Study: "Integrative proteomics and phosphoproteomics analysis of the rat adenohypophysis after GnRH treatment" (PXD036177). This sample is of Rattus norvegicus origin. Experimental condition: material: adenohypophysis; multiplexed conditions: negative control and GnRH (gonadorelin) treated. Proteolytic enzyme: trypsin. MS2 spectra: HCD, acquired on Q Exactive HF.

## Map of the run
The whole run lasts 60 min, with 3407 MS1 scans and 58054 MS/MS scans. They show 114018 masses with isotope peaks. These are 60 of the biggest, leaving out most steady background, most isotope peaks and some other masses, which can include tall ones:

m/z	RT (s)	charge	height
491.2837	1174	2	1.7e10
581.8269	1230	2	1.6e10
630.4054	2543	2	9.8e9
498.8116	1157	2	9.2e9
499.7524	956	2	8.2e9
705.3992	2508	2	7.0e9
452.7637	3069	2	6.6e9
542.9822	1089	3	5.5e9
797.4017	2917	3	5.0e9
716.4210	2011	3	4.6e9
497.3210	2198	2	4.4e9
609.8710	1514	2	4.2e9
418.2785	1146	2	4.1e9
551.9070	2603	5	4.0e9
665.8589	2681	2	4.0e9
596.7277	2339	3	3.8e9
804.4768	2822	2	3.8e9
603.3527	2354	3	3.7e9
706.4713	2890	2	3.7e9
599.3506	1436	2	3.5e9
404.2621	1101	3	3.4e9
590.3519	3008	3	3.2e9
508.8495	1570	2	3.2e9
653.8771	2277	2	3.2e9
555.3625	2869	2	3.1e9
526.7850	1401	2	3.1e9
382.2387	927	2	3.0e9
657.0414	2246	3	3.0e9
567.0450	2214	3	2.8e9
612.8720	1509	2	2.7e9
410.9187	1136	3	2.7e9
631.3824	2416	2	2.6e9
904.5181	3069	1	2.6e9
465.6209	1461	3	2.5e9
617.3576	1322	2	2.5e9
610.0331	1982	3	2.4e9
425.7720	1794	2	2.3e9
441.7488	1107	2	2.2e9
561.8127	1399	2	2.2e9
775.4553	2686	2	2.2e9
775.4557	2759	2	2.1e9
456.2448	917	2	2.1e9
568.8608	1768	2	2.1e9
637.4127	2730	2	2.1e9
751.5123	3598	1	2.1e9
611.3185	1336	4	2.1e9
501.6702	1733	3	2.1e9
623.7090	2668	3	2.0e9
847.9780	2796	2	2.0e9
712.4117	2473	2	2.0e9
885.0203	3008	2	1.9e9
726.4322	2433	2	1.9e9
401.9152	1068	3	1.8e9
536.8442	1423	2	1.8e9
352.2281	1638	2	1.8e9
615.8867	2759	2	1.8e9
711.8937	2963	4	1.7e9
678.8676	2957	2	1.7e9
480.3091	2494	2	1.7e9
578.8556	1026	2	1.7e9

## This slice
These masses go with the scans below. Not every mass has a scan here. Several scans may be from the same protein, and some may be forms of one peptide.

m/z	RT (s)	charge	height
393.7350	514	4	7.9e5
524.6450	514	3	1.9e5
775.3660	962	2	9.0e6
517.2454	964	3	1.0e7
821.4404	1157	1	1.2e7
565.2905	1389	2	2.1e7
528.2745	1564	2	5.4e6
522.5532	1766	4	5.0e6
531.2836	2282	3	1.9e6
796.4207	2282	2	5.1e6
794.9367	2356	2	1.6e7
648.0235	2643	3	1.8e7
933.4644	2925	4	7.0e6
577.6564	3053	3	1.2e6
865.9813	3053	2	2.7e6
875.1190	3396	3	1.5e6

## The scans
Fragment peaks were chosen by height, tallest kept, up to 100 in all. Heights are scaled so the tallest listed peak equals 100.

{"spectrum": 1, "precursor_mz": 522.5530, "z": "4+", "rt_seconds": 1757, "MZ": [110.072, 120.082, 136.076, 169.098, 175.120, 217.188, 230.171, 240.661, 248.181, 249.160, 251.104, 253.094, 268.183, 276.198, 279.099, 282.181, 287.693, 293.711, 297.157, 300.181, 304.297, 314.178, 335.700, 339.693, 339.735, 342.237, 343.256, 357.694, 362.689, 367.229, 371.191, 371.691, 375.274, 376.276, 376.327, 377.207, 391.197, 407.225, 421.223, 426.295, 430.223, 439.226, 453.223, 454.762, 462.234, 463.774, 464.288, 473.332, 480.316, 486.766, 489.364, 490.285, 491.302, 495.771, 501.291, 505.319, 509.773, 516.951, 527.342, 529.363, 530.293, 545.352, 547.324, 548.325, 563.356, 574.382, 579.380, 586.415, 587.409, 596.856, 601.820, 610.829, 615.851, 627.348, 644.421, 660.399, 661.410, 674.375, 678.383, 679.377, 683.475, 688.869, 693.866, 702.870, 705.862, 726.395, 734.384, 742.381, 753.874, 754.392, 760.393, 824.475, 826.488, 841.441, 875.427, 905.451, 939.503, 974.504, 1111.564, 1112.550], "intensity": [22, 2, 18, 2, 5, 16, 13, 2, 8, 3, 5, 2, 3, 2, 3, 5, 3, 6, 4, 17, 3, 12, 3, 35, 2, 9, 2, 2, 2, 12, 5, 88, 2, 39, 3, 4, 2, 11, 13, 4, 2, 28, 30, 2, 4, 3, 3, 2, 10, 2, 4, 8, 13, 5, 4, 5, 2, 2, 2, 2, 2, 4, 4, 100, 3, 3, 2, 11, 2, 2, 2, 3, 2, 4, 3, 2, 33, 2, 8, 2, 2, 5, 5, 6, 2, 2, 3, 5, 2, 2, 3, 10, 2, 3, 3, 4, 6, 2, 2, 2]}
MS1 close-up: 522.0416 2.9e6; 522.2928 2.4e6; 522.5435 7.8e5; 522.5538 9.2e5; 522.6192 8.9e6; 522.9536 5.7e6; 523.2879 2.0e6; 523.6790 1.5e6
Rank 1: (tmt)-DMHRPGPLSPSPPLK(tmt) [0.65]; or none of these [0.35]
Annotation:
376.276 y_1
489.364 y_2
586.415 y_3
293.711 y_3^2
683.475 y_4
342.237 y_4^2
462.234 b_6^2
610.829 b_9^2
702.870 b_11^2
905.451 b_6-H2O
601.820 b_9-H2O^2
693.866 b_11-H2O^2
742.381 b_12-H2O^2
110.072 Imm-H
230.171 whole tag
Likely also present: (tmt)-M(ox)LHDYIGDK(tmt)/3 at m/z 522.62, with y_2 491.302, y_3 548.325, b_3 627.348, y_4 661.410, y_5 824.475, y_6 939.503

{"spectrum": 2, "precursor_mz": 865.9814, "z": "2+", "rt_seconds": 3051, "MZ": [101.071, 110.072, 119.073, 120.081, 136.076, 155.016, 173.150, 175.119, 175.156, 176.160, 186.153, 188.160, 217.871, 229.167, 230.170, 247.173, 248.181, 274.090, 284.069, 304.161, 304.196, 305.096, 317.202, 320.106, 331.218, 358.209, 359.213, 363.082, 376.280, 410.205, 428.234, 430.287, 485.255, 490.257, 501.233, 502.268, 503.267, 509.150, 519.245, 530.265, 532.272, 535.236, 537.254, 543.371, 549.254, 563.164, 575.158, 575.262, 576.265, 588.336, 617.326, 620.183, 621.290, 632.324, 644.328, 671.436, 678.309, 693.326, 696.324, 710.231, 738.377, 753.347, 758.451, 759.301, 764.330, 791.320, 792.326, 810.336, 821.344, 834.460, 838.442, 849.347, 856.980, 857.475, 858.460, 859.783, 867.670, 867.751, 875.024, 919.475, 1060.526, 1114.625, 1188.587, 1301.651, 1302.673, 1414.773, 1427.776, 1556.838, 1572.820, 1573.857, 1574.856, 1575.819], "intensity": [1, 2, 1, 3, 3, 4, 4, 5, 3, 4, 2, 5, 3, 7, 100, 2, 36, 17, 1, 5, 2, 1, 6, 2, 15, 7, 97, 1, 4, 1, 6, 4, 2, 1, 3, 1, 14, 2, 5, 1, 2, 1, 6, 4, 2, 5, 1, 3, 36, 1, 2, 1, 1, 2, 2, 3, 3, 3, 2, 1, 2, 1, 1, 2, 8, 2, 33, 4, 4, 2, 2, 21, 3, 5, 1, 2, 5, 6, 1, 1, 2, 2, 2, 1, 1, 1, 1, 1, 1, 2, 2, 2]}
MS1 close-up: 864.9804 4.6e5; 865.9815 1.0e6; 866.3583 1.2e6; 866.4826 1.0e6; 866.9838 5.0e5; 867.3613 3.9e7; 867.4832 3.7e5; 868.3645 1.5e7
Rank 1: (tmt)-SLLQSVQEALEER [0.90]
Annotation:
175.119 y_1
304.161 y_2
617.326 y_5
1060.526 y_9
1188.587 y_10
317.202 b_1
430.287 b_2
543.371 b_3
671.436 b_4
1114.625 b_8
1556.838 b_12
856.980 precursor-H2O^2
857.475 precursor-NH3^2
101.071 Imm-Q
230.170 whole tag

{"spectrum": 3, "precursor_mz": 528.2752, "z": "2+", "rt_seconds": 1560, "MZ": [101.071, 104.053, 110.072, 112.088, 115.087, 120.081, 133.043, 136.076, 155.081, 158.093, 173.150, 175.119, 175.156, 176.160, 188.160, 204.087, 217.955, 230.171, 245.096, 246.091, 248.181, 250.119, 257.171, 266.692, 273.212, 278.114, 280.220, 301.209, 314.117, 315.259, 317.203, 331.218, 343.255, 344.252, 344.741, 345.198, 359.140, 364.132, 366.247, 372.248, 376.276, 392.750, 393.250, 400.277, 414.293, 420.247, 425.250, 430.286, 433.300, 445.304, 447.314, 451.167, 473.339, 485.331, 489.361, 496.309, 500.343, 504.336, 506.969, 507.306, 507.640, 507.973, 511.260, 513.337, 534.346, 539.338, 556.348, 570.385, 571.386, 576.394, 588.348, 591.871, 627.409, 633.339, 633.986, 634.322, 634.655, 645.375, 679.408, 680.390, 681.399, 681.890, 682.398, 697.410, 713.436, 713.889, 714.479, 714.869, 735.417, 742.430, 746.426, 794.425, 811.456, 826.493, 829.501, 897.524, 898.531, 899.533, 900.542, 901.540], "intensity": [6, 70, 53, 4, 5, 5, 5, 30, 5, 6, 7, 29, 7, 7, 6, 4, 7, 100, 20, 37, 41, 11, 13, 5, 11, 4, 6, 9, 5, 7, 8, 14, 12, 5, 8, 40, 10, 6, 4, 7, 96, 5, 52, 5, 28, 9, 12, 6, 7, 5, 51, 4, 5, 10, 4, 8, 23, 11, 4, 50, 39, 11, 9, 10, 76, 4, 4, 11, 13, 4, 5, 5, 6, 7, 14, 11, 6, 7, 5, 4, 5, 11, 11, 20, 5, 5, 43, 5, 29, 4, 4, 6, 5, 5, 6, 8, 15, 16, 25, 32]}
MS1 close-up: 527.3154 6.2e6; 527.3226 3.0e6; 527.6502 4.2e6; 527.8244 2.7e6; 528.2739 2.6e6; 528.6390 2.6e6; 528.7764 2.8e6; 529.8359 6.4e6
Rank 1: (ac)-AMNYSAK(tmt) [0.99]
Annotation:
376.276 y_1
447.314 y_2
534.346 y_3
697.410 y_4
811.456 y_5
245.096 b_2
359.140 b_3
430.286 y_2-NH3
680.390 y_4-NH3
794.425 y_5-NH3
104.053 Imm-M
136.076 Imm-Y
230.171 whole tag

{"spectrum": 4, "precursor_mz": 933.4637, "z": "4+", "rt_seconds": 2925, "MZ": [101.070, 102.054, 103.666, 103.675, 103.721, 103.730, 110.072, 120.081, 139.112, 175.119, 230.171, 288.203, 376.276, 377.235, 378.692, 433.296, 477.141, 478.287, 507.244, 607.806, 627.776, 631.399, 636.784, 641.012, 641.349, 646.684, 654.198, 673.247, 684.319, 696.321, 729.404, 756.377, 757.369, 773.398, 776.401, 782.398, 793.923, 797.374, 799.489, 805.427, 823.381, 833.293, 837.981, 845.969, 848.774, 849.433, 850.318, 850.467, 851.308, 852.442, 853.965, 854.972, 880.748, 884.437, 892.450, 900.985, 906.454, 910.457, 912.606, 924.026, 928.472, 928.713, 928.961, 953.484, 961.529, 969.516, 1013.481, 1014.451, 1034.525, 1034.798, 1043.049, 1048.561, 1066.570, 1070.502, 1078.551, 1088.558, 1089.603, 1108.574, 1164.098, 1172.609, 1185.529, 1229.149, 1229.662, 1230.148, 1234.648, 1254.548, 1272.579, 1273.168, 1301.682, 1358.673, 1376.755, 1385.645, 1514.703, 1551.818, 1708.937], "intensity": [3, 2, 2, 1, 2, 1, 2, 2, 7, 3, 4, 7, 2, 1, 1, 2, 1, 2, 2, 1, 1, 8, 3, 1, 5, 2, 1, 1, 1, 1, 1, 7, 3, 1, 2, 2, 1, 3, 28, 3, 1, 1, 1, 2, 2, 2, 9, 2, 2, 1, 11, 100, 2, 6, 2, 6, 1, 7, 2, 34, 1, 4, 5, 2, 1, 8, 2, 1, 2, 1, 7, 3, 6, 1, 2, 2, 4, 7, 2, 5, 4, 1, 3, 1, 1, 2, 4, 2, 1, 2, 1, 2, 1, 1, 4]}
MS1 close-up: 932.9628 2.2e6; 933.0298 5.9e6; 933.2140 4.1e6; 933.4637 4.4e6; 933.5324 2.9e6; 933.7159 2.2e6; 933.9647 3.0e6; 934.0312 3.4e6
Rank 1: (tmt)-FTYDQEGDSLQMFHTLERPDQGFQIVELR isolated at M+2 [0.99]
Annotation:
175.119 y_1
288.203 y_2
1089.603 y_9
1301.682 y_11
729.404 y_12^2
793.923 y_13^2
850.467 y_14^2
900.985 y_15^2
969.516 y_16^2
646.684 y_16^3
1043.049 y_17^2
1108.574 y_18^2
1172.609 y_19^2
1229.149 y_20^2
848.774 y_21^3
1358.673 y_23^2
377.235 b_1
478.287 b_2
641.349 b_3
756.377 b_4
884.437 b_5
1013.481 b_6
1070.502 b_7
1185.529 b_8
1272.579 b_9
1385.645 b_10
880.748 b_20^3
1034.525 y_17-NH3^2
1164.098 y_19-NH3^2
1254.548 b_9-H2O
928.472 precursor-H2O^4
928.713 precursor-NH3^4
101.070 Imm-Q
102.054 Imm-E
110.072 Imm-H
120.081 Imm-F
230.171 whole tag
928.961 precursor-NH3^4+i
1229.662 y_20^2+i

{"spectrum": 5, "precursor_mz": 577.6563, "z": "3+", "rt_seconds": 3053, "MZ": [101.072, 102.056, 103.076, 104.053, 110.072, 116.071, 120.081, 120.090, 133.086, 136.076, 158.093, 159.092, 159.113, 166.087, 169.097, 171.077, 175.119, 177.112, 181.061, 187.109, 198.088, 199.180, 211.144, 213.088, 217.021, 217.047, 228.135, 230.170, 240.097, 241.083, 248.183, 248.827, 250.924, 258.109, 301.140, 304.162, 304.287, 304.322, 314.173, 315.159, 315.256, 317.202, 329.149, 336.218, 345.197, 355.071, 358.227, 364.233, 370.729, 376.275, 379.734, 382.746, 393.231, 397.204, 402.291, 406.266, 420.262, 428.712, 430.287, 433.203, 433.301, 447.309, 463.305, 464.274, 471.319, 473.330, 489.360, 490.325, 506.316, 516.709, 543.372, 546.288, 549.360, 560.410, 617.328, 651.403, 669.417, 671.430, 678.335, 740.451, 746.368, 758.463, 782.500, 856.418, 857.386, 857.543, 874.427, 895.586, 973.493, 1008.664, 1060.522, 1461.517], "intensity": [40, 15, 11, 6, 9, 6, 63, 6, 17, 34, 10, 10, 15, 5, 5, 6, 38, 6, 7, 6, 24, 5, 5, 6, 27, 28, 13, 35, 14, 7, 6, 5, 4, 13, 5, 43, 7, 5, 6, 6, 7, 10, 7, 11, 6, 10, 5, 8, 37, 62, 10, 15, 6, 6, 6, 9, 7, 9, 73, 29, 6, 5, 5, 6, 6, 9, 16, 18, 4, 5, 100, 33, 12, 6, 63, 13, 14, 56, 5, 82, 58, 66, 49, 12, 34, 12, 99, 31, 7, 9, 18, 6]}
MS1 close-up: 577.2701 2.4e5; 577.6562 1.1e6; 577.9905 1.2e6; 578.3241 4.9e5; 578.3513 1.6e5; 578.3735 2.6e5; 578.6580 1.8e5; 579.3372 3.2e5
The same neutral mass as scan 2, in a different charge state and at about the same time. Shared peaks include scan 2's b_1, b_2, b_3, b_4, y_1, y_2, y_5 and y_9.
Rank 1: (tmt)-SLLQSVQEALEER [0.99]
Annotation:
175.119 y_1
304.162 y_2
433.203 y_3
546.288 y_4
617.328 y_5
746.368 y_6
874.427 y_7
973.493 y_8
1060.522 y_9
317.202 b_1
430.287 b_2
543.372 b_3
671.430 b_4
758.463 b_5
158.093 y_1-NH3
856.418 y_7-H2O
428.712 y_7-H2O^2
740.451 b_5-H2O
402.291 a_2
159.113 int SV-CO
169.097 int SV-H2O
187.109 int SV
228.135 int VQ
240.097 int QE-H2O
258.109 int QE
314.173 int EAL
329.149 int QEA
101.072 Imm-Q
102.056 Imm-E
230.170 whole tag

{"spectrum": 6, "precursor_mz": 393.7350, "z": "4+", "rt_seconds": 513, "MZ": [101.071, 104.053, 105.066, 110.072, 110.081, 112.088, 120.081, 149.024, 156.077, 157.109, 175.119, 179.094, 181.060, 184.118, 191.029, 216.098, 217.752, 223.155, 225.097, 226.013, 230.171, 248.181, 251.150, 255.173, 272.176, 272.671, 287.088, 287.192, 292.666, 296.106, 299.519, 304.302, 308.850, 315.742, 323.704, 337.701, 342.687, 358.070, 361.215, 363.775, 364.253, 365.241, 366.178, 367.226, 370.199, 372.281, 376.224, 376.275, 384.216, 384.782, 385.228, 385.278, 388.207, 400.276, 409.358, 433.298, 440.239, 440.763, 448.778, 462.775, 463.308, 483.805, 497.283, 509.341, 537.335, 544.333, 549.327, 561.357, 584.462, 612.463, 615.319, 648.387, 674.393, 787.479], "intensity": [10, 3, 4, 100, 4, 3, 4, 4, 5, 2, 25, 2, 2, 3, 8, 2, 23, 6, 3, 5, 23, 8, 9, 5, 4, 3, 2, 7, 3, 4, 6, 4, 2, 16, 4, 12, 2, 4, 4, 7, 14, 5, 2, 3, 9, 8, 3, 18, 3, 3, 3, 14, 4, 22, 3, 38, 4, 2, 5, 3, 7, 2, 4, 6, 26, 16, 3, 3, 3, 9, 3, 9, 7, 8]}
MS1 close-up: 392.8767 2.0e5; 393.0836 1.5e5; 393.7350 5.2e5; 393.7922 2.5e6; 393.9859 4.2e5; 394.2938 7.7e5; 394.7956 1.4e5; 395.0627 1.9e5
Rank 1: (tmt)-GLHHLHSQGK(tmt) [0.99]
Annotation:
376.275 y_1
433.298 y_2
561.357 y_3
648.387 y_4
287.192 b_1
400.276 b_2
537.335 b_3
674.393 b_4
337.701 b_4^2
787.479 b_5
462.775 b_6^2
308.850 b_6^3
544.333 y_3-NH3
272.671 y_3-NH3^2
440.763 y_6-H2O^2
497.283 b_7-H2O^2
372.281 a_2
509.341 a_3
216.098 int SQ
223.155 int LH-CO
225.097 int HS
251.150 int LH
388.207 int LHH
101.071 Imm-Q
110.072 Imm-H
230.171 whole tag

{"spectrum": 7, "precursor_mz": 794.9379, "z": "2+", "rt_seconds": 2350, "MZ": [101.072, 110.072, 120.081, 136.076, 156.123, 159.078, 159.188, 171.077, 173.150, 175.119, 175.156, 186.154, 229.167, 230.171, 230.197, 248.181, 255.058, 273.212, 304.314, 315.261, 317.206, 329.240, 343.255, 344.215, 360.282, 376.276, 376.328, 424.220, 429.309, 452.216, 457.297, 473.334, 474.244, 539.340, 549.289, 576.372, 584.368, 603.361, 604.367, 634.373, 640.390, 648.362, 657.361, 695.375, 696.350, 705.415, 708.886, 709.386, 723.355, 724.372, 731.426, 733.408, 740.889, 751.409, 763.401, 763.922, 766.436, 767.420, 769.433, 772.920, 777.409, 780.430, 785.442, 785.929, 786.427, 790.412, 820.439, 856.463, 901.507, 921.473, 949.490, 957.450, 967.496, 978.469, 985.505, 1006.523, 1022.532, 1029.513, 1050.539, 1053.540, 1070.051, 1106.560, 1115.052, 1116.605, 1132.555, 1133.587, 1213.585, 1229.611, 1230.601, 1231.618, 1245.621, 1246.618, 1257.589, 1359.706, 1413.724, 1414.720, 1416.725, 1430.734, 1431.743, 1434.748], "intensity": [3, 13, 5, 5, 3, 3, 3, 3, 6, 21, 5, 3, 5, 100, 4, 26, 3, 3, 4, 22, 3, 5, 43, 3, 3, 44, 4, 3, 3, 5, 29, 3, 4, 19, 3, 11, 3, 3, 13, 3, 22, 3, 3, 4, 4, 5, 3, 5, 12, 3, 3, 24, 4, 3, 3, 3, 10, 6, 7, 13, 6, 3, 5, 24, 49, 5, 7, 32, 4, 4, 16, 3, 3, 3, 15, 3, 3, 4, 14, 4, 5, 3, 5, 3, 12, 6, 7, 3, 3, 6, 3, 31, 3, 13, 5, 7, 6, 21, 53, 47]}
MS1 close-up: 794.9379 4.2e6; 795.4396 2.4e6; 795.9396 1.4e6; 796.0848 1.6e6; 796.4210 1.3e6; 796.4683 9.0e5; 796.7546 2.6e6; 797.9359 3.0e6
Rank 1: (tmt)-LNFESETYK(tmt) [0.99]
Annotation:
376.276 y_1
539.340 y_2
640.390 y_3
769.433 y_4
856.463 y_5
985.505 y_6
1246.618 y_8
343.255 b_1
457.297 b_2
604.367 b_3
733.408 b_4
820.439 b_5
949.490 b_6
1050.539 b_7
1213.585 b_8
967.496 y_6-H2O
315.261 a_1
576.372 a_3
705.415 a_4
1022.532 a_7
785.929 precursor-H2O^2
786.427 precursor-NH3^2
120.081 Imm-F
136.076 Imm-Y
230.171 whole tag

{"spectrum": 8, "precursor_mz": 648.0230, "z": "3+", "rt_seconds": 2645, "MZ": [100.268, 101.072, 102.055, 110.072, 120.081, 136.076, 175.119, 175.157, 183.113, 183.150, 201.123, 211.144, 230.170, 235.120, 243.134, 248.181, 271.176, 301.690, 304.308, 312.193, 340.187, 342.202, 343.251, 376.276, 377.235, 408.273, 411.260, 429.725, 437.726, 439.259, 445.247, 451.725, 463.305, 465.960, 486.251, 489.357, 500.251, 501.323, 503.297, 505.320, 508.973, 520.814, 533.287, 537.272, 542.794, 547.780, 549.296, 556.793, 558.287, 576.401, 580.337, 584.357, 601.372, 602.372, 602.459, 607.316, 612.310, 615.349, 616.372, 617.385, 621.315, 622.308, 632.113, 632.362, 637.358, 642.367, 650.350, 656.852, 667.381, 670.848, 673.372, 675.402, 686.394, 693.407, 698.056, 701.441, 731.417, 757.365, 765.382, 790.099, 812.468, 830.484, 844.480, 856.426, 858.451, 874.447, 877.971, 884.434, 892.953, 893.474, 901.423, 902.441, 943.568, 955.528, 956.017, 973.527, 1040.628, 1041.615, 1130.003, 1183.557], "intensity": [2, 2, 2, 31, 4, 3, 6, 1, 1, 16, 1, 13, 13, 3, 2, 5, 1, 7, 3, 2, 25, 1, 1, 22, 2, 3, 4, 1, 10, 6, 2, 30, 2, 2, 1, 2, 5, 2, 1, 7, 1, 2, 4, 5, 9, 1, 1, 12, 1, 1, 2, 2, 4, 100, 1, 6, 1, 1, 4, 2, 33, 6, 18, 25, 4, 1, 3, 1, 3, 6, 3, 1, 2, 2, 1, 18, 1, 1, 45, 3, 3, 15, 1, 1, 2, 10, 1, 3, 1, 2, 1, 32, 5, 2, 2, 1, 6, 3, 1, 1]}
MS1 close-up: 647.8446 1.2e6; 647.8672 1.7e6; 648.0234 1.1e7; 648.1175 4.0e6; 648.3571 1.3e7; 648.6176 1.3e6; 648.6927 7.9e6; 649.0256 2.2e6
Rank 1: (tmt)-FC(cam)LDHPLEVPEK(tmt) [0.99]
Annotation:
376.276 y_1
505.320 y_2
602.372 y_3
301.690 y_3^2
701.441 y_4
830.484 y_5
943.568 y_6
1040.628 y_7
520.814 y_7^2
377.235 b_1
537.272 b_2
650.350 b_3
765.382 b_4
902.441 b_5
451.725 b_5^2
500.251 b_6^2
556.793 b_7^2
621.315 b_8^2
670.848 b_9^2
584.357 y_3-H2O
812.468 y_5-H2O
580.337 y_8-H2O^2
884.434 b_5-H2O
612.310 b_8-H2O^2
874.447 a_5
183.150 int PL-CO
211.144 int PL
235.120 int HP
243.134 int LE
340.187 int PLE
342.202 int LEV
439.259 int PLEV
102.055 Imm-E
110.072 Imm-H
120.081 Imm-F
230.170 whole tag

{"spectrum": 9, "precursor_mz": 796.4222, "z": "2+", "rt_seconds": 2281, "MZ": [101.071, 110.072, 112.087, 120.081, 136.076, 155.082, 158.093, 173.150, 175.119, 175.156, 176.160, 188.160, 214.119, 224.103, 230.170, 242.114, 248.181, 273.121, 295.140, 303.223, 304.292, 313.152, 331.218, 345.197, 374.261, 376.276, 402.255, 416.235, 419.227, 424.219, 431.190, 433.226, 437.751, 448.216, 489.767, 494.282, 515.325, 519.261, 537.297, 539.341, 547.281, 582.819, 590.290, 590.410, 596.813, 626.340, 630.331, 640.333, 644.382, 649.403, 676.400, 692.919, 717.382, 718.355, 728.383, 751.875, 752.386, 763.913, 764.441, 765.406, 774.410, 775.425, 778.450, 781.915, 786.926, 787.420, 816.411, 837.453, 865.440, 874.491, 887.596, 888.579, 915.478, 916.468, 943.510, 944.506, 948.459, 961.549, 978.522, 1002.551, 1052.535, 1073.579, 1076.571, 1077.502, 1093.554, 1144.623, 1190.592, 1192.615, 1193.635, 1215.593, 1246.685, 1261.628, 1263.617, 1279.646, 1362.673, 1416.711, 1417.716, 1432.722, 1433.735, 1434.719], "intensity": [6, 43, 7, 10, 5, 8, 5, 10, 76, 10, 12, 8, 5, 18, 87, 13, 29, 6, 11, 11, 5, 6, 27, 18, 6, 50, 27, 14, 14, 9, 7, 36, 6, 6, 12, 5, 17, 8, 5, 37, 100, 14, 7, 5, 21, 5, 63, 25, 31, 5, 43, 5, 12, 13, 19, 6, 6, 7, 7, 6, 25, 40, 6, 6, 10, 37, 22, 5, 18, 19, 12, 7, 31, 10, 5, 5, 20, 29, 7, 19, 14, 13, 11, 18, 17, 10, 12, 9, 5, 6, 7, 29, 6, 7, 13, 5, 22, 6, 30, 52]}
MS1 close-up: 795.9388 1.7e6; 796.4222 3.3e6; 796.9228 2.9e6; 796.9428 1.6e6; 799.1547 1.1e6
Rank 1: (tmt)-TALEMVQAAGTDR [0.99]
Annotation:
175.119 y_1
448.216 y_4
590.290 y_6
718.355 y_7
948.459 y_9
1077.502 y_10
1190.592 y_11
1261.628 y_12
331.218 b_1
402.255 b_2
644.382 b_4
775.425 b_5
874.491 b_6
1002.551 b_7
1073.579 b_8
1144.623 b_9
1417.716 b_12
158.093 y_1-NH3
273.121 y_2-NH3
431.190 y_4-NH3
303.223 a_1
374.261 a_2
787.420 precursor-H2O^2
101.071 Imm-Q
112.087 Imm-R-NH3
230.170 whole tag
Likely also present: (tmt)-DAVDWVHYK(tmt)/2 at m/z 795.94, with y_1 376.276, b_2 416.235, y_2 539.341, b_4 630.331, y_3 676.400, b_5 816.411, b_6 915.478, y_5 961.549, b_7 1052.535, y_6 1076.571, y_8 1246.685

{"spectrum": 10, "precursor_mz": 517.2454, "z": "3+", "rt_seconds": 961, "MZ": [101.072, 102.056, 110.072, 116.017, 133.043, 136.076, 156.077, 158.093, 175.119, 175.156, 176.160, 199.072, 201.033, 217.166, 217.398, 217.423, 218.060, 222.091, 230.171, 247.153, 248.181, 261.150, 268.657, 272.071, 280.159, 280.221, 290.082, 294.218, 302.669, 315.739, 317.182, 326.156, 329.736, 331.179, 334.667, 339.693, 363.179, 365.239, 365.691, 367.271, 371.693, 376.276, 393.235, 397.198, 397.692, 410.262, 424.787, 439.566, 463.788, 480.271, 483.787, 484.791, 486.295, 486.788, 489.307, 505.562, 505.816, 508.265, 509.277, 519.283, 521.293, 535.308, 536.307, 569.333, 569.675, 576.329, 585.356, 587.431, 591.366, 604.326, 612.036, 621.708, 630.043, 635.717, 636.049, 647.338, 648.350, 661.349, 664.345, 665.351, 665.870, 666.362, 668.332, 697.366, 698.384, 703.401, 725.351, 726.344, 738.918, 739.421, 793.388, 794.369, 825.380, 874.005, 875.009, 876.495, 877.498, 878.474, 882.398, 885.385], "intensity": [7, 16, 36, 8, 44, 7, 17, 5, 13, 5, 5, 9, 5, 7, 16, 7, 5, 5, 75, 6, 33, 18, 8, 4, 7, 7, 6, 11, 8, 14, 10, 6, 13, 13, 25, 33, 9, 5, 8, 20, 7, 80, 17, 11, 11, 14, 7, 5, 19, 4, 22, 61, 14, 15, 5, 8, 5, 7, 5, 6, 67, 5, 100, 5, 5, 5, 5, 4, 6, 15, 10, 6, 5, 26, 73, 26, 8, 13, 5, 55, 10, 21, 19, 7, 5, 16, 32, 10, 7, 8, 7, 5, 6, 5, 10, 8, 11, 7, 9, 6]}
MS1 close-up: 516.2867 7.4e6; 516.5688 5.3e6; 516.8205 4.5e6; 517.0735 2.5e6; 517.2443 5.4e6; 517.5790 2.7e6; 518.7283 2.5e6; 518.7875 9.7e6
Rank 1: (tmt)-YQM(ox)GC(cam)EC(cam)K(tmt) [0.99]
Annotation:
376.276 y_1
536.307 y_2
268.657 y_2^2
665.351 y_3
825.380 y_4
882.398 y_5
393.235 b_1
521.293 b_2
668.332 b_3
725.351 b_4
885.385 b_5
519.283 y_2-NH3
647.338 y_3-H2O
661.349 b_4-CH4SO
365.239 a_1
101.072 Imm-Q
102.056 Imm-E
133.043 Imm-C(cam)
136.076 Imm-Y
230.171 whole tag

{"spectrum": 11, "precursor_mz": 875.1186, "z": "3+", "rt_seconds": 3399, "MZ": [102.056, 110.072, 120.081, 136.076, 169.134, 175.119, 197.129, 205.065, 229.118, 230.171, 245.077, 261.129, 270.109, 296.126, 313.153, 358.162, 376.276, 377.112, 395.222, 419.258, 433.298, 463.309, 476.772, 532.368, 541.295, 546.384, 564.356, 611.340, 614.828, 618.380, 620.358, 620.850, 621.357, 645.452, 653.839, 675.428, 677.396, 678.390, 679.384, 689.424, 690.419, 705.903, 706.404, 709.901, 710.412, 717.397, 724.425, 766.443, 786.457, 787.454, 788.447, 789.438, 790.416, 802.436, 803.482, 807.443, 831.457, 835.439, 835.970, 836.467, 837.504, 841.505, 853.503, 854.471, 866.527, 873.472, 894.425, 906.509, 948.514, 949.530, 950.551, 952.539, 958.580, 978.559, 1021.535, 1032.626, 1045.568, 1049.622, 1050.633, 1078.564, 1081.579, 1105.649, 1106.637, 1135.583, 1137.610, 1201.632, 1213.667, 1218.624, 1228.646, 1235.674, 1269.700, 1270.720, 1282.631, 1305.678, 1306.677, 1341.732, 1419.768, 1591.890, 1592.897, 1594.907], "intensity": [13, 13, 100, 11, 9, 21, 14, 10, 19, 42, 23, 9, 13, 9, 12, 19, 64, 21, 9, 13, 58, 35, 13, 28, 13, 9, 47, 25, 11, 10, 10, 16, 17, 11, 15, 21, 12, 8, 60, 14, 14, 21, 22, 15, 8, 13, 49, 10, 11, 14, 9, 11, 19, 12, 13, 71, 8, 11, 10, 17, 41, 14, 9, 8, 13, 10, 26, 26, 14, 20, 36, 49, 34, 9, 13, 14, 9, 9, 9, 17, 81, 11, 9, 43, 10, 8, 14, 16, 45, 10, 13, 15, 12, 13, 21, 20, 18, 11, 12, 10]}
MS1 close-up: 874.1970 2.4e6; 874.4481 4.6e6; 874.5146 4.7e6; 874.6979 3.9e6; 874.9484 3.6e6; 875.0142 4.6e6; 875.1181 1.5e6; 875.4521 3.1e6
Rank 1: (tmt)-AYFILDEFLM(ox)GGDVQDTSK(tmt) [0.99]
Annotation:
376.276 y_1
463.309 y_2
564.356 y_3
679.384 y_4
807.443 y_5
906.509 y_6
1021.535 y_7
1078.564 y_8
1135.583 y_9
611.340 b_3
724.425 b_4
837.504 b_5
952.539 b_6
1081.579 b_7
1228.646 b_8
1341.732 b_9
789.438 y_5-H2O
790.416 y_5-NH3
395.222 y_5-H2O^2
1218.624 y_10-CH4SO
205.065 int M(ox)G
229.118 int LD
245.077 int DE
261.129 int LM(ox)
358.162 int LDE
377.112 int M(ox)GGD
102.056 Imm-E
120.081 Imm-F
136.076 Imm-Y
230.171 whole tag

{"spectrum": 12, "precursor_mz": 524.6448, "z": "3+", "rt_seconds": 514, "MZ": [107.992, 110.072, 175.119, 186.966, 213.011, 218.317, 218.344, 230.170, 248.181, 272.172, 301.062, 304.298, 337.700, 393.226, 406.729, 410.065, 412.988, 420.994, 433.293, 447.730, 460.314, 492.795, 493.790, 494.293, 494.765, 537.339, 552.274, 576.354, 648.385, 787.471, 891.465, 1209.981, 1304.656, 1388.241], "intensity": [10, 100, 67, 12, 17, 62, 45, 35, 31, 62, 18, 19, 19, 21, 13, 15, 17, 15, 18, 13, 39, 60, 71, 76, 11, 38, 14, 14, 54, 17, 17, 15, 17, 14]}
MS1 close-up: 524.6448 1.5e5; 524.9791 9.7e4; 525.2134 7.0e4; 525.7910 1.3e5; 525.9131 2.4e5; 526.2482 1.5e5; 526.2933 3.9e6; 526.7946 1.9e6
Same neutral mass as scan 6, at another charge and at about the same time. Shared peaks include scan 6's b_3, b_4^2, b_5, y_2 and y_4.
Rank 1: (tmt)-GLHHLHSQGK(tmt) [0.98]
Annotation:
433.293 y_2
648.385 y_4
393.226 y_5^2
537.339 b_3
337.700 b_4^2
787.471 b_5
110.072 Imm-H
230.170 whole tag

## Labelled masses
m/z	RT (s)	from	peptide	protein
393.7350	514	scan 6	(tmt)-GLHHLHSQGK(tmt)	Map4k2
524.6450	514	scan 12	(tmt)-GLHHLHSQGK(tmt)	Map4k2
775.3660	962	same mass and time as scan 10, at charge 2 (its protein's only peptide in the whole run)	(tmt)-YQM(ox)GC(cam)EC(cam)K(tmt)	Timp2 (rests on one peptide)
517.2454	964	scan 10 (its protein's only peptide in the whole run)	(tmt)-YQM(ox)GC(cam)EC(cam)K(tmt)	Timp2 (rests on one peptide)
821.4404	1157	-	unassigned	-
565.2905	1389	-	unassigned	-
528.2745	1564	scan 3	(ac)-AMNYSAK(tmt)	Tmem30a
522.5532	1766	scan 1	(tmt)-DMHRPGPLSPSPPLK(tmt) (uncertain)	Sun1, if the peptide is right
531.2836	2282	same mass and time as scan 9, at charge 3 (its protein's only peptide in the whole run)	(tmt)-TALEMVQAAGTDR	Polr1d (rests on one peptide)
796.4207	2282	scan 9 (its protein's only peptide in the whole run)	(tmt)-TALEMVQAAGTDR	Polr1d (rests on one peptide)
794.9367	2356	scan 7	(tmt)-LNFESETYK(tmt)	Sun1
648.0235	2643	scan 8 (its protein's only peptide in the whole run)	(tmt)-FC(cam)LDHPLEVPEK(tmt)	Nudt19 (rests on one peptide)
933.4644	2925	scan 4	(tmt)-FTYDQEGDSLQMFHTLERPDQGFQIVELR isolated at M+2	Sun1
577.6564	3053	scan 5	(tmt)-SLLQSVQEALEER	Map4k2
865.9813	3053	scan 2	(tmt)-SLLQSVQEALEER	Map4k2
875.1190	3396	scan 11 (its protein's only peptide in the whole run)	(tmt)-AYFILDEFLM(ox)GGDVQDTSK(tmt)	Ap1s1 (rests on one peptide)

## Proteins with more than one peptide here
- Scans 2, 5, 6 and 12: 2 peptides of Mitogen-activated protein kinase kinase kinase kinase (Map4k2, A6HZG5). These scans cover residues 123-132 and 367-379 of its 821 residues.
- Scans 4 and 7: 2 peptides of Sad1 and UNC84 domain containing 1 (Sun1, A0A8I6A5F2). These scans cover residues 285-293 and 892-920 of its 944 residues. Scan 1 may belong here too.